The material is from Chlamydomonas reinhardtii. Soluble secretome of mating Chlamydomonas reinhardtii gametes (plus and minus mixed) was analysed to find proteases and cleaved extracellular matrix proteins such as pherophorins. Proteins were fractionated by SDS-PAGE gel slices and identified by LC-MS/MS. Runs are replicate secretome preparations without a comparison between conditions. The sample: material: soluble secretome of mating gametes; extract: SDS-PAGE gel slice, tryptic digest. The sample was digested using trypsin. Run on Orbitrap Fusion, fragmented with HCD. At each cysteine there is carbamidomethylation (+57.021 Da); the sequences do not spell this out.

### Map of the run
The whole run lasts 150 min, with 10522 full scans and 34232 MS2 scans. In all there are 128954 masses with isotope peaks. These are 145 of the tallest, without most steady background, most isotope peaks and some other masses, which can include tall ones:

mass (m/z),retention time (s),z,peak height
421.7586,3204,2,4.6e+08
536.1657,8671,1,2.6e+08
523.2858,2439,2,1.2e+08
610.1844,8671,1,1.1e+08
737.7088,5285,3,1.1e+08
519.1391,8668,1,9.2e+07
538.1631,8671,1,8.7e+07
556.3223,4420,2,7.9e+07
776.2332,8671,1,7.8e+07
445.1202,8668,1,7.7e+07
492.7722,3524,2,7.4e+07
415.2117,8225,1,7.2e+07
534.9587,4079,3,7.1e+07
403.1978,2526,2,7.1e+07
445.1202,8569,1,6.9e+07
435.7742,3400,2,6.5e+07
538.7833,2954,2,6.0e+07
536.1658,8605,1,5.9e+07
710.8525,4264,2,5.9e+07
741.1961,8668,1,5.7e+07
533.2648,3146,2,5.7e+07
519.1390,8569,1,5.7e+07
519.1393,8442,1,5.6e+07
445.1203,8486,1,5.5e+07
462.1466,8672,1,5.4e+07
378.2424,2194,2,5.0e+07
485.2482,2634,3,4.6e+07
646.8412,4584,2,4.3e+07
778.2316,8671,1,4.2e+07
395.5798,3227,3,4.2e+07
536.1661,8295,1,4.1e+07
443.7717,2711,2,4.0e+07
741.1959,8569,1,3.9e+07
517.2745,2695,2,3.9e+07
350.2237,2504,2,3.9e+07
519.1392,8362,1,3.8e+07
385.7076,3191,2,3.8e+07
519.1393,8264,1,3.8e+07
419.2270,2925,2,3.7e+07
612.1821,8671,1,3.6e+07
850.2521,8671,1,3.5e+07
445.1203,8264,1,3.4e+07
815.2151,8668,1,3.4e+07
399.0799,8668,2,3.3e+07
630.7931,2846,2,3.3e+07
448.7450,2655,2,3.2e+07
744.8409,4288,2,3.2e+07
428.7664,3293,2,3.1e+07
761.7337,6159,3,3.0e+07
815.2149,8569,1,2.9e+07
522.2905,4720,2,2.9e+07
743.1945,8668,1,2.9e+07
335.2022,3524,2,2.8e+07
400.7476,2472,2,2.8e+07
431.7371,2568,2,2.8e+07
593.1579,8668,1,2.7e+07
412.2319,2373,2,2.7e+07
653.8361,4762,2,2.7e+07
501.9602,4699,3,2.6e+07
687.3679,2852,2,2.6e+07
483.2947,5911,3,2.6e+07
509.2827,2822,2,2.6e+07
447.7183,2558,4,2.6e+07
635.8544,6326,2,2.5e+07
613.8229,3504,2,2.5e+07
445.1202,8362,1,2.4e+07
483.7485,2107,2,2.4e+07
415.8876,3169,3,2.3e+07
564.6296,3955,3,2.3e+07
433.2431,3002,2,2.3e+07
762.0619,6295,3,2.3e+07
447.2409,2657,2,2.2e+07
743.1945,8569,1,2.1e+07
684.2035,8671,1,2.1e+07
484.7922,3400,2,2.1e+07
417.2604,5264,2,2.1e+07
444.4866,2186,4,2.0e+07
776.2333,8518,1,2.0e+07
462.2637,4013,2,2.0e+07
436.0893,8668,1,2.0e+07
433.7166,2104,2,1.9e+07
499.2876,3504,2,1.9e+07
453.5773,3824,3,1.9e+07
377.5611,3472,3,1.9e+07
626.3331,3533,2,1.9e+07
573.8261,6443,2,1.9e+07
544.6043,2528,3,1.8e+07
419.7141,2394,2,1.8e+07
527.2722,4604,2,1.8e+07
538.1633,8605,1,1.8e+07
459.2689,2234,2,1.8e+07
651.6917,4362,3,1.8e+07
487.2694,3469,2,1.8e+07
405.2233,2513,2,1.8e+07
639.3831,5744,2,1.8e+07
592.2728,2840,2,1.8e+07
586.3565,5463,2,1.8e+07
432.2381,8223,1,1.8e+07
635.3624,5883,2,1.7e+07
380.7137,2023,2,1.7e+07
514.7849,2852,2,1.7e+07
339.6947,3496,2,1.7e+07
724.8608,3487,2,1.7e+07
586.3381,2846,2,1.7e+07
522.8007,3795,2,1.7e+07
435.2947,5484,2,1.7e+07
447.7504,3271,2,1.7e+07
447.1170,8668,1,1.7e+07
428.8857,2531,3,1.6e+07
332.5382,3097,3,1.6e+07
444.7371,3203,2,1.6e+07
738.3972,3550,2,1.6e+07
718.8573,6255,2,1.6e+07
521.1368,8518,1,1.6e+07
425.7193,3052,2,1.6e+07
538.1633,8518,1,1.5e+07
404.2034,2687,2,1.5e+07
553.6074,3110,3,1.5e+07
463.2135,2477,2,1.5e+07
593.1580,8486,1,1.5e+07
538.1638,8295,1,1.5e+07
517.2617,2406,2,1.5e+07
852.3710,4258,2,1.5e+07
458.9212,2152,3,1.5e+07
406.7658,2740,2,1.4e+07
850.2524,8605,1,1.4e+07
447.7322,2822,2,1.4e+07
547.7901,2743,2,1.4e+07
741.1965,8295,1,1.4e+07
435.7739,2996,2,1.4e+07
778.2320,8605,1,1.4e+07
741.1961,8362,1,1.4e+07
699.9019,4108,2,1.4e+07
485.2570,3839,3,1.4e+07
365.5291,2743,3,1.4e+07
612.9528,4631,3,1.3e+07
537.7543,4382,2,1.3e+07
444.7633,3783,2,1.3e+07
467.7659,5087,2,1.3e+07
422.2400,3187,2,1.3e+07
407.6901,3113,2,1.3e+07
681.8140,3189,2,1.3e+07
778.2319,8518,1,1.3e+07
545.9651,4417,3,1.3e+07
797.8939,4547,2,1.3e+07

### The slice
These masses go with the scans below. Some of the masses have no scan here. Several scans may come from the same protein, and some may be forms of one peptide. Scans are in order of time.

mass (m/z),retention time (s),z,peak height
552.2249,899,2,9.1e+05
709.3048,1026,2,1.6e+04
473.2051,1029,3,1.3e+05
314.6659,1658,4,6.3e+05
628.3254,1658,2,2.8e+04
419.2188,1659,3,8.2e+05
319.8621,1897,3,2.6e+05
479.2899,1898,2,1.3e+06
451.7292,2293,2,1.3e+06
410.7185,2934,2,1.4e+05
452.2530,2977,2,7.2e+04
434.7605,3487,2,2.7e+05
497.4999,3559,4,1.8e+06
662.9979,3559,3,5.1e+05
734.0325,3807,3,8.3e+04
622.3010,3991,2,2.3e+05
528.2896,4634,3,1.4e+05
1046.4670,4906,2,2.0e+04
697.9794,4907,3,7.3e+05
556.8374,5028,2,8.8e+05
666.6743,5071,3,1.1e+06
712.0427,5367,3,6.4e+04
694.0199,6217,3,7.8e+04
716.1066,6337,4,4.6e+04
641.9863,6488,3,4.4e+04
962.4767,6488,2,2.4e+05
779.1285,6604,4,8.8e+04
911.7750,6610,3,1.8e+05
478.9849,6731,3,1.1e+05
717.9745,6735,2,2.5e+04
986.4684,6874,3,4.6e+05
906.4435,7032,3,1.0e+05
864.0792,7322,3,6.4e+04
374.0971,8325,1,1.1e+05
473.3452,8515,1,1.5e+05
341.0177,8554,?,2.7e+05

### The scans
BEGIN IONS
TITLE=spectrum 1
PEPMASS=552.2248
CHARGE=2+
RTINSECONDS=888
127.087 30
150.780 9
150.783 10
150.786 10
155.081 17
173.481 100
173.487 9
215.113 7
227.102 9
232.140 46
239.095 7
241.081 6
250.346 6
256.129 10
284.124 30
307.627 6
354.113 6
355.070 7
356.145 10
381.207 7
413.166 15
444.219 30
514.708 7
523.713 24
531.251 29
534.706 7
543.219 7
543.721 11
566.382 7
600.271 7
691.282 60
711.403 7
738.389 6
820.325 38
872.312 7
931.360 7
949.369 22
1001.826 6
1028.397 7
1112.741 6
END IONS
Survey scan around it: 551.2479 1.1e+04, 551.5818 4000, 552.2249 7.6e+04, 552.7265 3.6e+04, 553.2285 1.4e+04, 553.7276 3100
Candidate sequences:
* GPEECSPDGR (99%)
Source protein: L-ascorbate peroxidase (apx1, O49822)
Fragment assignments: 691.282 y6, 232.140 y2, 820.325 y7, 444.219 y4, 127.087 a2, 284.124 b3, 531.251 y5, 523.713 y9++, 949.369 y8, 155.081 b2, 413.166 b4, 356.145 internal-PEE, 256.129 a3, 227.102 internal-PE, 514.708 y9-H2O++, 931.360 y8-H2O, 215.113 y2-NH3, 543.219 parent-H2O++, 872.312 b8

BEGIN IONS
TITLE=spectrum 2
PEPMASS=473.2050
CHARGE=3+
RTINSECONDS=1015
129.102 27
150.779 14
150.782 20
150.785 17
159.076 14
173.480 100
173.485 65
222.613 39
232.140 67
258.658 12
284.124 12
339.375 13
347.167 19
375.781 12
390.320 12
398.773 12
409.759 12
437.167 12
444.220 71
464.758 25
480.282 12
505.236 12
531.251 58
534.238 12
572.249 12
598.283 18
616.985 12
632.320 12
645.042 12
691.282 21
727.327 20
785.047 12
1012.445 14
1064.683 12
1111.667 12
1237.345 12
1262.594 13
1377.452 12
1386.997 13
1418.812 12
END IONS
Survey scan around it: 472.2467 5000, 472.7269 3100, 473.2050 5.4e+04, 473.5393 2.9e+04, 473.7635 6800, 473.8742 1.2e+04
Relative to scan 1, the neutral mass is about 314.16 Da heavier. The peaks in common include scan 1's y2, y4, y5 and y6. Shifted by that mass: scan 1's b3 to 598.283 (b6 here), b4 to 727.327 (b7 here).
Candidate sequences:
* DAKGPEECSPDGR (99%)
Source protein: L-ascorbate peroxidase (apx1, O49822)
Fragment assignments: 444.220 y4, 232.140 y2, 531.251 y5, 222.613 y4++, 691.282 y6, 727.327 b7, 347.167 y3, 598.283 b6, 159.076 a2, 284.124 internal-GPE

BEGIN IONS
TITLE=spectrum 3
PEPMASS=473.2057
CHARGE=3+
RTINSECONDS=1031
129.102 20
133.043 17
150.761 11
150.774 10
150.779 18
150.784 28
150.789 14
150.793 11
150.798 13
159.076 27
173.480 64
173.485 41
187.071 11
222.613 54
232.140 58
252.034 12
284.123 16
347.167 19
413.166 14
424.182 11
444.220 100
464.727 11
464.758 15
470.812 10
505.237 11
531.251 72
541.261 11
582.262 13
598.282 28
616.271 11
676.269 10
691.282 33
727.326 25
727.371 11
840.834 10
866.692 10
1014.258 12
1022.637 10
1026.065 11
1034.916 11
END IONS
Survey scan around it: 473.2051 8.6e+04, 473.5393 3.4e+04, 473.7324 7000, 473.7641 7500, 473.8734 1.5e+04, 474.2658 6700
Same precursor as scan 2 and at about the same time. Shared peaks include scan 2's b6, b7, y2, y3, y4, y4++, y5 and y6.
Candidate sequences:
* DAKGPEECSPDGR (99%)
Source protein: L-ascorbate peroxidase (apx1, O49822)
Fragment assignments: 444.220 y4, 531.251 y5, 232.140 y2, 222.613 y4++, 691.282 y6, 598.282 b6, 159.076 a2, 727.326 b7, 347.167 y3, 133.043 imm C(cam), 284.123 internal-GPE, 413.166 internal-GPEE, 187.071 b2, 616.271 y11++

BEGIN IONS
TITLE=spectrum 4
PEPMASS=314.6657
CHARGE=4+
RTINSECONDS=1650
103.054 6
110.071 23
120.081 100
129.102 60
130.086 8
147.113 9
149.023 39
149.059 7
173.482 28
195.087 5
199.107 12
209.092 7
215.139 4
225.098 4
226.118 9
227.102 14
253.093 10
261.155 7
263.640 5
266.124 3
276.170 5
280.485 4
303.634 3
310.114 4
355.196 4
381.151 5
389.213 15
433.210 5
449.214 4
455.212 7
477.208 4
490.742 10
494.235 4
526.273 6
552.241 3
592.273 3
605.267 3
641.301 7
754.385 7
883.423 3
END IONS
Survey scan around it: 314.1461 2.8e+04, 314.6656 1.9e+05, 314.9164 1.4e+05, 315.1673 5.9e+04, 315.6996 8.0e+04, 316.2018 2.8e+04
Candidate sequences:
* FKPEIDHGANK (99%)
Source protein: L-ascorbate peroxidase (apx1, O49822)
Fragment assignments: 120.081 imm F, 129.102 y1-H2O, 110.071 imm H, 389.213 y4, 227.102 internal-PE, 199.107 internal-PE-CO, 253.093 internal-DH, 490.742 y9++, 147.113 y1, 130.086 y1-NH3, 261.155 y2, 641.301 y6, 209.092 internal-PE-H2O, 754.385 y7, 455.212 internal-PEID, 526.273 y5, 433.210 y8-H2O++, 263.640 y5++, 195.087 internal-HG, 381.151 internal-DHGA, 276.170 b2, 225.098 internal-DH-CO, 310.114 internal-DHG, 355.196 internal-KPE, 592.273 internal-PEIDH, 883.423 y8, 266.124 internal-HGA

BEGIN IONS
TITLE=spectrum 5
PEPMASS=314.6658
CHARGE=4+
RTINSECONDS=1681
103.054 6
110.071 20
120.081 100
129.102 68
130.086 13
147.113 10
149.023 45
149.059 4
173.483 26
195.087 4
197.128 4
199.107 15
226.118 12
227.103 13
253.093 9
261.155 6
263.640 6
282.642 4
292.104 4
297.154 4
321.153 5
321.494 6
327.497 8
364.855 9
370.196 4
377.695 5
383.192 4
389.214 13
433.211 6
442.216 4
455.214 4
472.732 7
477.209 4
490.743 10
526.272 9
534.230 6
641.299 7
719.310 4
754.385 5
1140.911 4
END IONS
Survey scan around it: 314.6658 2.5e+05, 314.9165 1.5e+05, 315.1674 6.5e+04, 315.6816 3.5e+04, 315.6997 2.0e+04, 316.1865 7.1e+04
Same precursor as scan 4. Shared peaks include that scan's y1, y2, y4, y5, y5++, y6, y7 and y9++.
Candidate sequences:
* FKPEIDHGANK (99%)
Source protein: L-ascorbate peroxidase (apx1, O49822)
Fragment assignments: 120.081 imm F, 129.102 y1-H2O, 110.071 imm H, 199.107 internal-PE-CO, 389.214 y4, 130.086 y1-NH3, 227.103 internal-PE, 147.113 y1, 490.743 y9++, 253.093 internal-DH, 526.272 y5, 327.497 y9+++, 641.299 y6, 433.211 y8-H2O++, 263.640 y5++, 261.155 y2, 754.385 y7, 321.153 y6++, 377.695 y7++, 370.196 y10+++, 195.087 internal-HG, 442.216 y8++, 455.214 internal-PEID

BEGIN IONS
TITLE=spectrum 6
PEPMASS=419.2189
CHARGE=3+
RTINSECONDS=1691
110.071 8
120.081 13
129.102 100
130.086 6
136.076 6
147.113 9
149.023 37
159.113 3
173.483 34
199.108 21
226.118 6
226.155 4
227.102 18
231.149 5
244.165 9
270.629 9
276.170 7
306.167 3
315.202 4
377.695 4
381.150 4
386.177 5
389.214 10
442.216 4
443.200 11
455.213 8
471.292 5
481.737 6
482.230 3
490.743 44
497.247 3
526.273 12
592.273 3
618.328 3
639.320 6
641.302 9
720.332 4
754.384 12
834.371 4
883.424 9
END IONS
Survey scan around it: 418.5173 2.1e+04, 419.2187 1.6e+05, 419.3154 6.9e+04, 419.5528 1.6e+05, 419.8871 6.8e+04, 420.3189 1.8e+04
Same neutral mass as scan 5, at another charge and at about the same time. The peaks in common include that scan's y1, y4, y5, y6, y7, y7++, y8++ and y9++.
Candidate sequences:
* FKPEIDHGANK (99%)
Source protein: L-ascorbate peroxidase (apx1, O49822)
Fragment assignments: 129.102 y1-H2O, 490.743 y9++, 120.081 imm F, 754.384 y7, 526.273 y5, 389.214 y4, 883.424 y8, 641.302 y6, 147.113 y1, 110.071 imm H, 455.213 internal-PEID, 276.170 b2, 481.737 y9-H2O++, 130.086 y1-NH3, 377.695 y7++, 442.216 y8++, 381.150 internal-DHGA, 592.273 internal-PEIDH, 482.230 y9-NH3++

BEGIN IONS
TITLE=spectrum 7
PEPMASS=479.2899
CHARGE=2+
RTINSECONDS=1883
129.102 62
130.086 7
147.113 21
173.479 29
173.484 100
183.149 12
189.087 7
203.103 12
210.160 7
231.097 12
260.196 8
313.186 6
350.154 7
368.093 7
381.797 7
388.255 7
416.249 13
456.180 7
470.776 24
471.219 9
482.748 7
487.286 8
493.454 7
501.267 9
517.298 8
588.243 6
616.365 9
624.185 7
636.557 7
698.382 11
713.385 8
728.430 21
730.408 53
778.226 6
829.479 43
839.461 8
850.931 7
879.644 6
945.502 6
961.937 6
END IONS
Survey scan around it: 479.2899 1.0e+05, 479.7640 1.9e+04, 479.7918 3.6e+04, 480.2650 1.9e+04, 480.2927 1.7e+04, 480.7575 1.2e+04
Candidate sequences:
* KVNVEQLK (99%)
Source protein: L-ascorbate peroxidase (apx1, O49822)
Fragment assignments: 129.102 y1-H2O, 730.408 y6, 829.479 y7, 470.776 parent-NH3++, 147.113 y1, 698.382 b6, 616.365 y5, 471.219 internal-NVEQ, 517.298 y4, 260.196 y2, 713.385 y6-NH3, 210.160 b2-H2O, 388.255 y3, 130.086 y1-NH3, 313.186 internal-VNV

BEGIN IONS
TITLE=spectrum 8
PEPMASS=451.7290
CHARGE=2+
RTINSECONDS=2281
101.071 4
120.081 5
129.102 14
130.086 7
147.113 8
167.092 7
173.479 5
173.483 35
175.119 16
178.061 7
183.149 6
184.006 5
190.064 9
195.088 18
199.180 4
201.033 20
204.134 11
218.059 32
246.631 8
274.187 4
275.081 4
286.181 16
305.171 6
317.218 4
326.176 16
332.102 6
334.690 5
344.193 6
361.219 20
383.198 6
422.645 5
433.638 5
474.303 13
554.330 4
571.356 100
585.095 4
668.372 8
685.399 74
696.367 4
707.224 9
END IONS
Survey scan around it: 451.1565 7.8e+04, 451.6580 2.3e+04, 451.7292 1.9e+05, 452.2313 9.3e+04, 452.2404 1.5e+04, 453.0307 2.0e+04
Candidate sequences:
* GCNPISVR (99%)
Source protein: L-ascorbate peroxidase (apx1, O49822)
Fragment assignments: 571.356 y5, 685.399 y6, 218.059 b2, 361.219 y3, 286.181 y5++, 175.119 y1, 474.303 y4, 190.064 a2, 668.372 y6-NH3, 332.102 b3, 344.193 y3-NH3, 334.690 y6-NH3++, 274.187 y2, 275.081 internal-CN, 554.330 y5-NH3

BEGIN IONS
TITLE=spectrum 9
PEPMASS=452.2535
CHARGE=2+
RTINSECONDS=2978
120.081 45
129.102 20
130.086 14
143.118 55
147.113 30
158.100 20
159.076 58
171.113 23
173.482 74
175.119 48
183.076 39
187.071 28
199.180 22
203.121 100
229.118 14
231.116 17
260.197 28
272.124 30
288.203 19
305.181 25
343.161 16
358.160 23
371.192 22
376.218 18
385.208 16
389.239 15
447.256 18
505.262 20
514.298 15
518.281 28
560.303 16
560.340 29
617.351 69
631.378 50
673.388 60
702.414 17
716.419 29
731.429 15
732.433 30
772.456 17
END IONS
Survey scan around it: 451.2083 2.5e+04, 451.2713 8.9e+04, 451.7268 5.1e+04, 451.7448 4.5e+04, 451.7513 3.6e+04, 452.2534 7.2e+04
Candidate sequences:
* MVLEQVGK (99%)
Source protein: Sperm-associated antigen 6 (CHLRE_09g394251v5, A0A2K3DEG1)
Fragment assignments: 203.121 a2, 673.388 y6, 147.113 y1, 371.192 internal-LEQ, 129.102 y1-H2O, 231.116 b2, 772.456 y7, 560.303 y5, 130.086 y1-NH3
Likely interfering peptide: DAVVEELK/2 at m/z 451.75, with 187.071 b2, 260.197 y2, 385.208 b4, 389.239 y3, 518.281 y4, 617.351 y5, 716.419 y6

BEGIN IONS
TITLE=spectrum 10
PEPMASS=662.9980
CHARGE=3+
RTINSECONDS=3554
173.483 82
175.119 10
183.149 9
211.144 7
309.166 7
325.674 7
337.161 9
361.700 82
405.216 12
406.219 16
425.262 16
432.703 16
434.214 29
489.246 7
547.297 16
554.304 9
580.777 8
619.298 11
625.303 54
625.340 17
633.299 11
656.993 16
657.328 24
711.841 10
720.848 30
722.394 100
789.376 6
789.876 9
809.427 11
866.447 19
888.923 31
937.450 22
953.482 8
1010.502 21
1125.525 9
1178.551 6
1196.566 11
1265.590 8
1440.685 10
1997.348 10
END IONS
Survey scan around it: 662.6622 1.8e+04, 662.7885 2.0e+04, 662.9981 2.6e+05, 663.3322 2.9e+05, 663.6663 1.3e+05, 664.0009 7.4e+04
Candidate sequences:
* LPGAAHPFADGSGSPAEHLR (99%)
Source protein: L-ascorbate peroxidase (apx1, O49822)
Fragment assignments: 722.394 y6, 361.700 y6++, 625.303 y19+++, 888.923 y18++, 720.848 y14++, 434.214 internal-PGAAH, 657.328 parent-H2O+++ 13C, 937.450 y19++, 1010.502 y10, 866.447 y8, 625.340 y5, 425.262 y3, 656.993 parent-H2O+++, 547.297 b6, 405.216 y7++, 1196.566 y12, 633.299 b14++, 809.427 y7, 1440.685 y14, 175.119 y1, 711.841 y14-H2O++, 183.149 a2, 337.161 internal-GAAH, 1125.525 y11, 789.876 y15++ 13C, 554.304 y4, 953.482 y9, 580.777 b13-H2O++, 1265.590 b14, 489.246 b10++, 211.144 b2, 789.376 y15++, 1178.551 b13

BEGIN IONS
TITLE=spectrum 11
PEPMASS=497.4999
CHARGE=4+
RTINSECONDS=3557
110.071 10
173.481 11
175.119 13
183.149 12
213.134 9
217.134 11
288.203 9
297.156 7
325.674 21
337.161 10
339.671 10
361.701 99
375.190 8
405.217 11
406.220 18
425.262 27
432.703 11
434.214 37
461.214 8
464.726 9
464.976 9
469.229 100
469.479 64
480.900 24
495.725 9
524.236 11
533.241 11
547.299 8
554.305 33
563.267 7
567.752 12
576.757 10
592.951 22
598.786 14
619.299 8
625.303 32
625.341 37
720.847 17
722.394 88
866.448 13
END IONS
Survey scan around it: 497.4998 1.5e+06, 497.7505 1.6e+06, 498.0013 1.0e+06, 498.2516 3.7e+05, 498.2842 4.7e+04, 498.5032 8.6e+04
The same neutral mass as scan 10, at another charge and at about the same time. The peaks in common include scan 10's y4, y5, y6, y6++, y7++, y8, y14++ and y19+++.
Candidate sequences:
* LPGAAHPFADGSGSPAEHLR (99%)
Source protein: L-ascorbate peroxidase (apx1, O49822)
Fragment assignments: 469.229 y19++++, 361.701 y6++, 722.394 y6, 469.479 y19++++ 13C, 434.214 internal-PGAAH, 625.341 y5, 554.305 y4, 625.303 y19+++, 425.262 y3, 480.900 y14+++, 592.951 y18+++, 720.847 y14++, 598.786 y12++, 175.119 y1, 866.448 y8, 183.149 a2, 405.217 y7++, 337.161 internal-GAAH, 110.071 imm H, 213.134 y3++, 288.203 y2, 547.299 b6, 297.156 internal-PGAA, 563.267 y11++

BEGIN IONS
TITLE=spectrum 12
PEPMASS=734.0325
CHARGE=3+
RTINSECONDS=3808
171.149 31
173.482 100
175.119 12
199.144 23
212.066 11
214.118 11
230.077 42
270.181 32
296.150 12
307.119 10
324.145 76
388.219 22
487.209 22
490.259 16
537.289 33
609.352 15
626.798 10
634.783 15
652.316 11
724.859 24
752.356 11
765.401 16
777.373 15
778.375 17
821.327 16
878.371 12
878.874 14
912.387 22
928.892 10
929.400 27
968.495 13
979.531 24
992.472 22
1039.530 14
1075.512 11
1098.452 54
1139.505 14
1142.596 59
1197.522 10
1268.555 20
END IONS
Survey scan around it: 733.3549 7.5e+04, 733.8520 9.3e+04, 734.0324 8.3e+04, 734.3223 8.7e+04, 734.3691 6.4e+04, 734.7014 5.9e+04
Candidate sequences:
* AQFVHSGGLAAVQQM[Oxidation]AEAPGSK (60%)
Source protein: Sperm-associated antigen 6 (CHLRE_09g394251v5, A0A2K3DEG1), if the peptide is right
Fragment assignments: 992.472 y20-NH3++, 388.219 y4, 1039.530 b11, 968.495 b10, 652.316 y13++
Likely interfering peptide: WHYTIIDAPGHR/2 at m/z 733.37, with 175.119 y1, 324.145 b2, 487.209 b3, 537.289 y5, 765.401 y7, 979.531 y9, 1142.596 y10

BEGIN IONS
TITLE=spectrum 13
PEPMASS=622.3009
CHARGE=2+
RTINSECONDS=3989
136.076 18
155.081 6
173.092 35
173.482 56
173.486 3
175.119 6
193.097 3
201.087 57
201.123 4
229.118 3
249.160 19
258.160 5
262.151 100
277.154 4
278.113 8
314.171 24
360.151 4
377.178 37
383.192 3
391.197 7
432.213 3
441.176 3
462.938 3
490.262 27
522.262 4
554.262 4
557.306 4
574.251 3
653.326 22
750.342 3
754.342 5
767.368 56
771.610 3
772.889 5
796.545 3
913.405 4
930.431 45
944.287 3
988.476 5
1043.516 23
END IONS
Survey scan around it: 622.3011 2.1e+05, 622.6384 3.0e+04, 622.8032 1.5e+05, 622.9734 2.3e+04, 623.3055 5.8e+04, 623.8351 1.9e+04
Candidate sequences:
* AELYNYIN[Deamidated]SR (99%)
Source protein: L-ascorbate peroxidase (apx1, O49822)
Fragment assignments: 262.151 y2, 201.087 b2, 767.368 y6, 930.431 y7, 377.178 y3, 173.092 a2, 490.262 y4, 314.171 b3, 1043.516 y8, 653.326 y5, 249.160 internal-LY-CO, 136.076 imm Y, 278.113 internal-YN, 391.197 internal-LYN, 175.119 y1, 754.342 b6, 522.262 y8++, 277.154 internal-LY, 360.151 y3-NH3, 201.123 internal-IN[Deamidated]-CO, 554.262 internal-LYNY, 913.405 y7-NH3, 574.251 b5-NH3, 750.342 y6-NH3, 441.176 internal-YNY, 229.118 internal-IN[Deamidated]

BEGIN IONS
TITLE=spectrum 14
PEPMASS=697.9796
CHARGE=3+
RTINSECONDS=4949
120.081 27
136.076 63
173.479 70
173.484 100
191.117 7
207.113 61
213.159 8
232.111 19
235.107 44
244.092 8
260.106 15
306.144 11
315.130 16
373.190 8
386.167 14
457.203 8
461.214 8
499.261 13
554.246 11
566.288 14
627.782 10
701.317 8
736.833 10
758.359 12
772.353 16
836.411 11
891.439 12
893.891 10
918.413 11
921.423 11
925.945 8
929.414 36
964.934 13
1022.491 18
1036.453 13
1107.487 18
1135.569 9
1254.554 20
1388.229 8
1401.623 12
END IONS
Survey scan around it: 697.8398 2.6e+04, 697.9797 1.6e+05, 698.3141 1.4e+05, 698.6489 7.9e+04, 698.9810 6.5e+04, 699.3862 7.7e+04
Candidate sequences:
* YAADQAAFFADYCVSHQK (99%)
Source protein: L-ascorbate peroxidase (apx1, O49822)
Fragment assignments: 136.076 imm Y, 207.113 a2, 235.107 b2, 929.414 y16++, 120.081 imm F, 1254.554 y10, 232.111 internal-CV-CO, 1107.487 y9, 772.353 y13++, 315.130 internal-ADQ, 260.106 internal-CV, 386.167 internal-AADQ, 964.934 y17++, 1036.453 y8, 499.261 y4, 1401.623 y11, 758.359 y6, 554.246 y9++, 306.144 b3, 921.423 y7, 893.891 y15++, 736.833 y12++, 627.782 y10++, 701.317 y11++, 244.092 internal-DQ, 461.214 y7++

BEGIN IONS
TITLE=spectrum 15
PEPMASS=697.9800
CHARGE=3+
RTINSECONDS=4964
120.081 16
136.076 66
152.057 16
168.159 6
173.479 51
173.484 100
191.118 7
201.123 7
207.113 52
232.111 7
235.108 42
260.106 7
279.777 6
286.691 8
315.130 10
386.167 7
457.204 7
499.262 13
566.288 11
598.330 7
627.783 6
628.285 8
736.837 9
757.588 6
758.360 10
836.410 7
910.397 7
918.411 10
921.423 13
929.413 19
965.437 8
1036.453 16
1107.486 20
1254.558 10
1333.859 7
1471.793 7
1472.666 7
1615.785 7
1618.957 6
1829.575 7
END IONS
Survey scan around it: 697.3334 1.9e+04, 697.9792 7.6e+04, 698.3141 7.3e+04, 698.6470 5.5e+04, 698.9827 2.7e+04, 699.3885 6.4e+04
Same precursor as scan 14 and at about the same time. Shared peaks include scan 14's y6, y7, y8, y9, y10, y10++, y12++ and y16++.
Candidate sequences:
* YAADQAAFFADYCVSHQK (99%)
Source protein: L-ascorbate peroxidase (apx1, O49822)
Fragment assignments: 136.076 imm Y, 207.113 a2, 235.108 b2, 1107.486 y9, 929.413 y16++, 1036.453 y8, 120.081 imm F, 499.262 y4, 921.423 y7, 315.130 internal-ADQ, 758.360 y6, 1254.558 y10, 736.837 y12++, 628.285 y10++ 13C, 386.167 internal-AADQ, 1472.666 y12, 232.111 internal-CV-CO, 598.330 y5, 260.106 internal-CV, 627.783 y10++

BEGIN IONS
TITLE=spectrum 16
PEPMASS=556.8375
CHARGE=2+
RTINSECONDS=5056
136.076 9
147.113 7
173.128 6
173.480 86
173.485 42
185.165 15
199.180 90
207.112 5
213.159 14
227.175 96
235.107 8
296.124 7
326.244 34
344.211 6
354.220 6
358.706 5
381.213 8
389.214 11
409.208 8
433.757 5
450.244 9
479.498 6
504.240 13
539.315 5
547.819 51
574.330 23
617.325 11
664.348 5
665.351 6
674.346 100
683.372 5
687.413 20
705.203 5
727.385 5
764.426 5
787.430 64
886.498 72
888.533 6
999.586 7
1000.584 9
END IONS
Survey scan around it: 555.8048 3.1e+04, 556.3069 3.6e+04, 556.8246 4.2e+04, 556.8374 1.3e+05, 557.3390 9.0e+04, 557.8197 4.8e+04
Candidate sequences:
* ILVLGLDNAGK (99%)
Source protein: ADP-ribosylation factor-like protein 3 (ARL3, A8ISN6)
Fragment assignments: 674.346 y7, 227.175 b2, 199.180 a2, 886.498 y9, 787.430 y8, 326.244 b3, 185.165 internal-LV-CO, 213.159 internal-LV, 504.240 y5, 617.325 y6, 389.214 y4, 147.113 y1, 999.586 y10

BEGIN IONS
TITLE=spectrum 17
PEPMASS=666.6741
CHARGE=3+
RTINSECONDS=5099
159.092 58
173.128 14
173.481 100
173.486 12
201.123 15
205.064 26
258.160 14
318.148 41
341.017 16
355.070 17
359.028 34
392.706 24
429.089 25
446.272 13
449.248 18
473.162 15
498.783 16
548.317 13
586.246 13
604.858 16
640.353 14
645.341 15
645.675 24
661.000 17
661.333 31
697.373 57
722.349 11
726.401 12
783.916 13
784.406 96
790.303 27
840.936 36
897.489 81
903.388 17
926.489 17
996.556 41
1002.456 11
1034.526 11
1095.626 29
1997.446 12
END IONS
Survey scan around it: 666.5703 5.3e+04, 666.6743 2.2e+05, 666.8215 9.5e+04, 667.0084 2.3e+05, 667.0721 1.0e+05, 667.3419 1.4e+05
Candidate sequences:
* M[Oxidation]GLNDQDIVVLSGGHTLGR (99%)
Source protein: L-ascorbate peroxidase (apx1, O49822)
Fragment assignments: 784.406 y8, 897.489 y9, 697.373 y7, 996.556 y10, 318.148 b3, 840.936 y16++, 661.333 parent-NH3+++ 13C, 1095.626 y11, 790.303 b7, 205.064 b2, 645.675 parent-CH4SO+++ 13C, 392.706 y8++, 449.248 y9++, 661.000 parent-NH3+++, 903.388 b8, 498.783 y10++, 604.858 y12++, 201.123 internal-LS, 473.162 internal-NDQD, 645.341 parent-CH4SO+++, 640.353 y6, 173.128 internal-LS-CO, 446.272 y4, 548.317 y11++, 783.916 y15++, 726.401 y14++, 1002.456 b9

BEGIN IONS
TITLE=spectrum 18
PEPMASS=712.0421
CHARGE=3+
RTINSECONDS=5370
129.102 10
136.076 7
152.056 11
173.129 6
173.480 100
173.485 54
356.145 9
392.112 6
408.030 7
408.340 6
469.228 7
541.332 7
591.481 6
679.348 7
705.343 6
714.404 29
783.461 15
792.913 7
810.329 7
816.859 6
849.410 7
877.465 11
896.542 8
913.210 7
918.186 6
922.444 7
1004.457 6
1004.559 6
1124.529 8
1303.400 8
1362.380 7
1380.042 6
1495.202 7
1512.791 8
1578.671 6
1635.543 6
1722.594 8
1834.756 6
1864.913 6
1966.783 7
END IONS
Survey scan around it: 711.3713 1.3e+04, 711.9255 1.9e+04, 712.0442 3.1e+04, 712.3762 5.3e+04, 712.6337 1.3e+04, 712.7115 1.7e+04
Candidate sequences:
* LKEAVEIINSCYPEEIVK (90%)
Source protein: Sperm-associated antigen 6 (CHLRE_09g394251v5, A0A2K3DEG1)
Fragment assignments: 714.404 y6, 783.461 b7, 877.465 y7, 129.102 y1-H2O, 1124.529 y9, 896.542 b8, 541.332 b5, 136.076 imm Y

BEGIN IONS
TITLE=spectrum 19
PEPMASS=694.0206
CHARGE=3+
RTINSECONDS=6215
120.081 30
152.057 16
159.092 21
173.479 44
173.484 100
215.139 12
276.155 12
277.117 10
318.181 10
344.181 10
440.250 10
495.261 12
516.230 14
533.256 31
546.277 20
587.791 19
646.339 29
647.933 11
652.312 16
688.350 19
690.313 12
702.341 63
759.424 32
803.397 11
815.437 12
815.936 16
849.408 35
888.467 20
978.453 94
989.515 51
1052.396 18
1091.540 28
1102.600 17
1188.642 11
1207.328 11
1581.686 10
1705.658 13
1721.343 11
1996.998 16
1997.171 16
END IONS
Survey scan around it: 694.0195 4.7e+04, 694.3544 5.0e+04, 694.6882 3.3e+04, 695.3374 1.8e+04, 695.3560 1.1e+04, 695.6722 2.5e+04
Candidate sequences:
* RLSESEFELTELLQEEK (99%)
Source protein: ADP-ribosylation factor-like protein 3 (ARL3, A8ISN6)
Fragment assignments: 978.453 b8, 702.341 b6, 989.515 y8, 849.408 b7, 759.424 y6, 533.256 y4, 120.081 imm F, 646.339 y5, 1091.540 b9, 888.467 y7, 546.277 b9++, 587.791 b10-H2O++, 688.350 parent-NH3+++, 1102.600 y9, 652.312 b11-H2O++, 516.230 y4-NH3, 215.139 internal-LT, 276.155 y2, 495.261 y8++, 277.117 internal-EF, 344.181 internal-ELT

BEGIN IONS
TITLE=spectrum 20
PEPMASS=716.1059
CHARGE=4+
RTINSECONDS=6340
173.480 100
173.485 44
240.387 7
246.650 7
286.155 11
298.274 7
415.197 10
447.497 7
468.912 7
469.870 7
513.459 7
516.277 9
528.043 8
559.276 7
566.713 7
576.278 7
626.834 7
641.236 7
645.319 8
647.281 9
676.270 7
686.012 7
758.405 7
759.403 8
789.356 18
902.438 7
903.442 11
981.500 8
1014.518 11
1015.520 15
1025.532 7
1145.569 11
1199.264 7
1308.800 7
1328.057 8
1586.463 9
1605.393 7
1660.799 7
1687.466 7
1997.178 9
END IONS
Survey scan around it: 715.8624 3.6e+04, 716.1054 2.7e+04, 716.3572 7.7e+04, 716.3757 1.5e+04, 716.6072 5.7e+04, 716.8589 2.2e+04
Candidate sequences:
* KKYPDVSYADLFQM[Oxidation]ASATAIEASGGPK (60%)
Source protein: L-ascorbate peroxidase (apx1, O49822), if the peptide is right
Fragment assignments: 516.277 y6, 645.319 y7, 981.500 b8, 758.405 y8
Likely interfering peptide: VWELLICDPER/2 at m/z 715.36, with 286.155 b2, 415.197 b3, 676.270 y5, 789.356 y6, 902.438 y7, 1015.520 y8

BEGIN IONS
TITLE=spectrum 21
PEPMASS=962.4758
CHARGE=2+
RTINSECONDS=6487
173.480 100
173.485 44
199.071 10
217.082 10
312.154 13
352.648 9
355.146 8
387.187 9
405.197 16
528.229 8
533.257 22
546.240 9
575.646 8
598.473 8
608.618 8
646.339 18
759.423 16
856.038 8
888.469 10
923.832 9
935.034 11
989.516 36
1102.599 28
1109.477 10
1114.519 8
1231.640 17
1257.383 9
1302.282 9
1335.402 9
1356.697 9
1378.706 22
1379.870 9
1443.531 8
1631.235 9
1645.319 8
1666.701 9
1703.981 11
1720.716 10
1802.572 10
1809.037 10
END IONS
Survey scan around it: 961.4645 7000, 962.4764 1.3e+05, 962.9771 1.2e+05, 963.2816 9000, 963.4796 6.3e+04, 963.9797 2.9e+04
Against scan 19, this peptide measures about 156.10 Da lighter. Shared peaks include scan 19's y4, y5, y6, y7, y8 and y9. Shifted by that mass: that scan's b6 to 546.240 (b5 here).
Candidate sequences:
* LSESEFELTELLQEEK (99%)
Source protein: ADP-ribosylation factor-like protein 3 (ARL3, A8ISN6)
Fragment assignments: 989.516 y8, 1102.599 y9, 533.257 y4, 1378.706 y11, 646.339 y5, 1231.640 y10, 405.197 y3, 759.423 y6, 312.154 b3-H2O, 888.469 y7, 546.240 b5, 387.187 y3-H2O, 528.229 b5-H2O

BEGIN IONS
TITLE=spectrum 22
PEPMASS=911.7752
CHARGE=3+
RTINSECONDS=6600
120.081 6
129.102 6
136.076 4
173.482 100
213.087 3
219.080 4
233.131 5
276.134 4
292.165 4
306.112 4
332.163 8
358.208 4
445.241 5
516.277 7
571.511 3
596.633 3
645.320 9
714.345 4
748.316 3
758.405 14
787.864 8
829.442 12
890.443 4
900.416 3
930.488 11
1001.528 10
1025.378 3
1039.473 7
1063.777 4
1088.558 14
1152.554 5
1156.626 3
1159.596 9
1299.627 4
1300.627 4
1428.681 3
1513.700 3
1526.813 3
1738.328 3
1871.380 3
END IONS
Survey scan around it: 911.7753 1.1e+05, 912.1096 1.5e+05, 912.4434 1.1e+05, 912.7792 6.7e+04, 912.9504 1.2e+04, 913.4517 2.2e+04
Candidate sequences:
* KYPDVSYADLFQM[Oxidation]ASATAIEASGGPK (99%)
Source protein: L-ascorbate peroxidase (apx1, O49822)
Fragment assignments: 758.405 y8, 1088.558 y12, 829.442 y9, 930.488 y10, 1001.528 y11, 645.320 y7, 1159.596 y13, 787.864 b13++, 516.277 y6, 1039.473 b9, 129.102 y1-H2O, 120.081 imm F, 1152.554 b10, 445.241 y5, 292.165 b2, 136.076 imm Y, 714.345 b12++, 890.443 parent-CH4SO+++, 358.208 y4, 219.080 internal-M[Oxidation]A, 1300.627 b11 13C, 276.134 internal-FQ, 1299.627 b11, 306.112 internal-M[Oxidation]AS, 213.087 internal-PD

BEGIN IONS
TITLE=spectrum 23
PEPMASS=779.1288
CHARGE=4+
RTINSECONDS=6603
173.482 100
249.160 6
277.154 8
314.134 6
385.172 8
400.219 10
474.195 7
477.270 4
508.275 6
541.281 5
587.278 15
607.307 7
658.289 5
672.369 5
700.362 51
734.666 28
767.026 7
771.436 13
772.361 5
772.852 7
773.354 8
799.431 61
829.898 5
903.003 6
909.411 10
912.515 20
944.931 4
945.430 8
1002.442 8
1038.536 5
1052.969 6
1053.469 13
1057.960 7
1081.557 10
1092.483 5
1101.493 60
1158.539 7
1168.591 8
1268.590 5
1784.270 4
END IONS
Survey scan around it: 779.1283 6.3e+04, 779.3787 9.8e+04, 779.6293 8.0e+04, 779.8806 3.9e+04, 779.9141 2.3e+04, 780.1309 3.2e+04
Candidate sequences:
* RDSDLLVLPTDACIFEDDQFRPYAEK (99%)
Source protein: L-ascorbate peroxidase (apx1, O49822)
Fragment assignments: 799.431 b7, 1101.493 y18++, 700.362 b6, 734.666 y18+++, 912.515 b8, 587.278 b5, 1053.469 y17++ 13C, 771.436 a7, 400.219 b7++, 909.411 y14++, 1002.442 y16++, 945.430 y15++ 13C, 773.354 y12++ 13C, 385.172 internal-PTDA, 474.195 b4, 772.852 y12++, 607.307 y5, 314.134 internal-PTD, 1052.969 y17++, 1268.590 y10, 672.369 a6, 1038.536 y8, 772.361 y19+++, 1092.483 y18-H2O++, 658.289 internal-PTDACI, 944.931 y15++
Likely interfering peptide: LYLSPFDLTPTYK/2 at m/z 779.41, with 277.154 b2, 477.270 b4, 508.275 y4, 1081.557 y9, 1168.591 y10

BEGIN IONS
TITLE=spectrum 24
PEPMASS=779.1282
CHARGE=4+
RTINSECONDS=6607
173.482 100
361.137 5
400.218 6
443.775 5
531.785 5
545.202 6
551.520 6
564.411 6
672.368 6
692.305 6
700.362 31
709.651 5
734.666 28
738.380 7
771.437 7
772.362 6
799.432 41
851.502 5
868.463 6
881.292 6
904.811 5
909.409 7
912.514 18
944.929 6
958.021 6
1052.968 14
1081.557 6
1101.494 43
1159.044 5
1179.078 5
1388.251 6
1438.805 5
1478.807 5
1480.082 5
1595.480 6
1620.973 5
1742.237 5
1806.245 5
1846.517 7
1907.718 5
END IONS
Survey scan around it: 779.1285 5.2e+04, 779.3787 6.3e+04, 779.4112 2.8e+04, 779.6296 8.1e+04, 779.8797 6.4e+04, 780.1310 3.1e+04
Same precursor as scan 23 and at about the same time. The peaks in common include scan 23's b7++, b8, y14++, y15++, y17++, y18++, y18+++ and y19+++.
Candidate sequences:
* RDSDLLVLPTDACIFEDDQFRPYAEK (60%)
Source protein: L-ascorbate peroxidase (apx1, O49822), if the peptide is right
Fragment assignments: 1101.494 y18++, 799.432 b7, 700.362 b6, 734.666 y18+++, 912.514 b8, 1052.968 y17++, 909.409 y14++, 771.437 a7, 545.202 internal-PTDAC, 672.368 a6, 772.362 y19+++, 400.218 b7++, 944.929 y15++

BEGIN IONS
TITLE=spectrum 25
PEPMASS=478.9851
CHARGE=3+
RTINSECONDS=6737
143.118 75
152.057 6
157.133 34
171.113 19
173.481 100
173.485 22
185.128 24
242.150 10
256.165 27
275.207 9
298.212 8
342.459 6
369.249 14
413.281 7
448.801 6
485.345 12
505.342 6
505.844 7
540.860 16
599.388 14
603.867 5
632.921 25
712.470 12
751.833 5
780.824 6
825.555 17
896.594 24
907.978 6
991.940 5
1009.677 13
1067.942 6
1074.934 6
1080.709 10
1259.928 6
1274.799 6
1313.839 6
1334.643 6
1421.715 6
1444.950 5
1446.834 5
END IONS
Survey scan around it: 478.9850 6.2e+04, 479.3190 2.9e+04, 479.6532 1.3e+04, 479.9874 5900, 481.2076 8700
Candidate sequences:
* GLAIALAILNPIKK (99%)
Source protein: L-ascorbate peroxidase (apx1, O49822)
Fragment assignments: 143.118 a2, 157.133 internal-LA-CO, 256.165 internal-AIA, 632.921 y12++, 896.594 y8, 185.128 internal-LA, 171.113 b2, 825.555 y7, 540.860 y10++, 599.388 y5, 369.249 internal-LAIA, 1009.677 y9, 485.345 y4, 712.470 y6, 1080.709 y10, 242.150 b3, 275.207 y2, 298.212 internal-LAI, 505.844 y9++ 13C, 413.281 y7++, 505.342 y9++, 448.801 y8++

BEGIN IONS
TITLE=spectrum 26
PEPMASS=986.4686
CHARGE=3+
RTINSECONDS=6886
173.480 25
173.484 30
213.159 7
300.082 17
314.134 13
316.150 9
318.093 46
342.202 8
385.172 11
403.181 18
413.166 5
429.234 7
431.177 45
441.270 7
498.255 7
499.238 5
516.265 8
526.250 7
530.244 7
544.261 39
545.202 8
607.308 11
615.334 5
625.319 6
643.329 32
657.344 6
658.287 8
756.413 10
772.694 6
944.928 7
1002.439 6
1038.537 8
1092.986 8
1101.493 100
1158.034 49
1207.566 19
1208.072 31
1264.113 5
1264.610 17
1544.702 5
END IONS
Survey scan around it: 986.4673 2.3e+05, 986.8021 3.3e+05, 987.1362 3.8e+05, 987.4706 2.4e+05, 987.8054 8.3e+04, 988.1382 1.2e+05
Compared with scan 23, this peptide measures about 156.10 Da lighter. The peaks in common include that scan's y5, y8, y15++, y16++ and y18++. Moved by the same mass: that scan's b4 to 318.093 (b3 here), b5 to 431.177 (b4 here), b6 to 544.261 (b5 here), b7 to 643.329 (b6 here), b8 to 756.413 (b7 here).
Candidate sequences:
* DSDLLVLPTDACIFEDDQFRPYAEK (90%)
Source protein: L-ascorbate peroxidase (apx1, O49822)
Fragment assignments: 1101.493 y18++, 1158.034 y19++, 318.093 b3, 431.177 b4, 544.261 b5, 643.329 b6, 1208.072 y20++ 13C, 1207.566 y20++, 403.181 a4, 300.082 b3-H2O, 314.134 internal-PTD, 385.172 internal-PTDA, 607.308 y5, 756.413 b7, 316.150 internal-SDL, 516.265 a5, 342.202 internal-DLL, 545.202 internal-PTDAC, 1038.537 y8, 658.287 internal-PTDACI, 1092.986 y18-NH3++, 441.270 internal-DLLV, 213.159 internal-LV, 944.928 y15++, 429.234 internal-SDLL, 526.250 b5-H2O, 1002.439 y16++, 625.319 b6-H2O, 1264.113 y21++, 615.334 a6, 413.166 b4-H2O, 1544.702 y12

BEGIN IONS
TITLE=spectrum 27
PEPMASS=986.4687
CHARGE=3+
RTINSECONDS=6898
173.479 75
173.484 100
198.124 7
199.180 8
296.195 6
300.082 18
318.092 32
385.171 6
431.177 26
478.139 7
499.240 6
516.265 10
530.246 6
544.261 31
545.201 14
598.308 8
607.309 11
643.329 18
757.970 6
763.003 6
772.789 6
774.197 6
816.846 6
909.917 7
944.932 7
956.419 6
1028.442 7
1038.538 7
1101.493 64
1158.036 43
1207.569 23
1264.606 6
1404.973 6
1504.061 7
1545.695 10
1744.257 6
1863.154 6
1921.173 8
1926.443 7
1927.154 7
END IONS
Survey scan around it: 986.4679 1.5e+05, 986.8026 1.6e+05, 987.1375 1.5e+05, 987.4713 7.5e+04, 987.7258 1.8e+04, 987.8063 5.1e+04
Same precursor as scan 26 and at about the same time. Shared peaks include that scan's b5, b6, y5, y8, y15++, y18++, y19++ and y20++.
Candidate sequences:
* DSDLLVLPTDACIFEDDQFRPYAEK (90%)
Source protein: L-ascorbate peroxidase (apx1, O49822)
Fragment assignments: 1101.493 y18++, 1158.036 y19++, 318.092 b3, 544.261 b5, 431.177 b4, 1207.569 y20++, 300.082 b3-H2O, 643.329 b6, 545.201 internal-PTDAC, 607.309 y5, 516.265 a5, 1038.538 y8, 944.932 y15++, 385.171 internal-PTDA

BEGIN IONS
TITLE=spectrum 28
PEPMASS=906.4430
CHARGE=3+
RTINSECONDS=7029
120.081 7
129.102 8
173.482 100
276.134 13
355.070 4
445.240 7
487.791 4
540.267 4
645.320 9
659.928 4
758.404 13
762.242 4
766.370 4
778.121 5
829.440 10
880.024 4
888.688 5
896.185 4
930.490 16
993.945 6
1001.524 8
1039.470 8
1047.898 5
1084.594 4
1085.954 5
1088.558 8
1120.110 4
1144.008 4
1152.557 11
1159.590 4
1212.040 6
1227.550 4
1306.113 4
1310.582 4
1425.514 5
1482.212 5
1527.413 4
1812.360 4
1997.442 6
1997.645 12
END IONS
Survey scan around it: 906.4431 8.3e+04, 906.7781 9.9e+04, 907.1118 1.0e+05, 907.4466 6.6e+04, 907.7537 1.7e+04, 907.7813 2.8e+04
Relative to scan 22, the neutral mass is about 16.00 Da lighter. Shared peaks include that scan's y5, y7, y8, y9, y10, y11, y12 and y13.
Candidate sequences:
* KYPDVSYADLFQMASATAIEASGGPK (90%)
Source protein: L-ascorbate peroxidase (apx1, O49822)
Fragment assignments: 930.490 y10, 758.404 y8, 1152.557 b10, 829.440 y9, 645.320 y7, 1088.558 y12, 129.102 y1-H2O, 1001.524 y11, 1039.470 b9, 120.081 imm F, 445.240 y5, 1159.590 y13

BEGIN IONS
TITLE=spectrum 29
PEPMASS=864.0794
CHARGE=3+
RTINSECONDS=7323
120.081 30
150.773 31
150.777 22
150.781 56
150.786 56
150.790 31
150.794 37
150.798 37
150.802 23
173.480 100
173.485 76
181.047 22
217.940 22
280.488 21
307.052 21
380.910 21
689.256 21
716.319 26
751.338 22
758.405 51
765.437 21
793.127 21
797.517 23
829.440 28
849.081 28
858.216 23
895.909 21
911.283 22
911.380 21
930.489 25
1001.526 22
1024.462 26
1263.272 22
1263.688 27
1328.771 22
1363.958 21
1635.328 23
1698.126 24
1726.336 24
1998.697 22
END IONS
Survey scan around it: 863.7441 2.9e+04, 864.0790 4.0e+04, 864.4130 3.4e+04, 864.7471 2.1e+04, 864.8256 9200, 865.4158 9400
Candidate sequences:
* YPDVSYADLFQMASATAIEASGGPK with an M+1 precursor (90%)
Source protein: L-ascorbate peroxidase (apx1, O49822)
Fragment assignments: 758.405 y8, 120.081 imm F, 829.440 y9, 1024.462 b9, 930.489 y10, 1001.526 y11, 911.380 b8

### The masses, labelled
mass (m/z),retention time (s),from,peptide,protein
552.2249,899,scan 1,GPEECSPDGR,apx1
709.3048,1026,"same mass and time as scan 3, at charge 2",DAKGPEECSPDGR,apx1
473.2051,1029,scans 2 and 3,DAKGPEECSPDGR,apx1
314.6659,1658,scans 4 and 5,FKPEIDHGANK,apx1
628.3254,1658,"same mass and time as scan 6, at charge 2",FKPEIDHGANK,apx1
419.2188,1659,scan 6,FKPEIDHGANK,apx1
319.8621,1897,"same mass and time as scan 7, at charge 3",KVNVEQLK,apx1
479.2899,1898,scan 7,KVNVEQLK,apx1
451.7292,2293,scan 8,GCNPISVR,apx1
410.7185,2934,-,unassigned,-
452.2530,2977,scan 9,MVLEQVGK,Sperm-associated antigen 6 (A0A2K3DEG1)
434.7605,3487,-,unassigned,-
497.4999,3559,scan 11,LPGAAHPFADGSGSPAEHLR,apx1
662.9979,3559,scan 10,LPGAAHPFADGSGSPAEHLR,apx1
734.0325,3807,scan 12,AQFVHSGGLAAVQQM[Oxidation]AEAPGSK (uncertain),"Sperm-associated antigen 6 (A0A2K3DEG1), if the peptide is right"
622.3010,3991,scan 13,AELYNYIN[Deamidated]SR,apx1
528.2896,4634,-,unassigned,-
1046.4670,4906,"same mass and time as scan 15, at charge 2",YAADQAAFFADYCVSHQK,apx1
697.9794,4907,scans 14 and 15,YAADQAAFFADYCVSHQK,apx1
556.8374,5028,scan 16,ILVLGLDNAGK,ARL3
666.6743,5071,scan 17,M[Oxidation]GLNDQDIVVLSGGHTLGR,apx1
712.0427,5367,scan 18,LKEAVEIINSCYPEEIVK,Sperm-associated antigen 6 (A0A2K3DEG1)
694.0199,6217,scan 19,RLSESEFELTELLQEEK,ARL3
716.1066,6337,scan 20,KKYPDVSYADLFQM[Oxidation]ASATAIEASGGPK (uncertain),"apx1, if the peptide is right"
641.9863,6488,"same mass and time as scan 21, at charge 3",LSESEFELTELLQEEK,ARL3
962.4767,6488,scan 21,LSESEFELTELLQEEK,ARL3
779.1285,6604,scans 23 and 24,RDSDLLVLPTDACIFEDDQFRPYAEK,apx1
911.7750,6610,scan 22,KYPDVSYADLFQM[Oxidation]ASATAIEASGGPK,apx1
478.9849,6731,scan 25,GLAIALAILNPIKK,apx1
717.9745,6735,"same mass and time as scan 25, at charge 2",GLAIALAILNPIKK,apx1
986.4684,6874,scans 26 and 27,DSDLLVLPTDACIFEDDQFRPYAEK,apx1
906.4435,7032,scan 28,KYPDVSYADLFQMASATAIEASGGPK,apx1
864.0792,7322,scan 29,YPDVSYADLFQMASATAIEASGGPK with an M+1 precursor,apx1
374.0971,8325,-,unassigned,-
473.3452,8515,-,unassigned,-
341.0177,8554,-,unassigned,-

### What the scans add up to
- Scans 1, 2, 3, 4, 5, 6, 7, 8, 10, 11, 13, 14, 15, 17, 22, 23, 25, 26, 27, 28 and 29: 14 peptides of L-ascorbate peroxidase (apx1, O49822). These scans cover residues 30-37, 41-58, 86-136, 145-177, 183-201 and 267-310 of its 327 residues. Scans 20 and 24 may belong here too.
- Scans 9 and 18: 2 peptides of Sperm-associated antigen 6 (CHLRE_09g394251v5, A0A2K3DEG1). These scans cover residues 432-439 and 471-488 of its 512 residues. Scan 12 may belong here too.
- Scans 16, 19 and 21: 3 peptides of ADP-ribosylation factor-like protein 3 (ARL3, A8ISN6). These scans cover residues 19-29 and 98-114 of its 177 residues.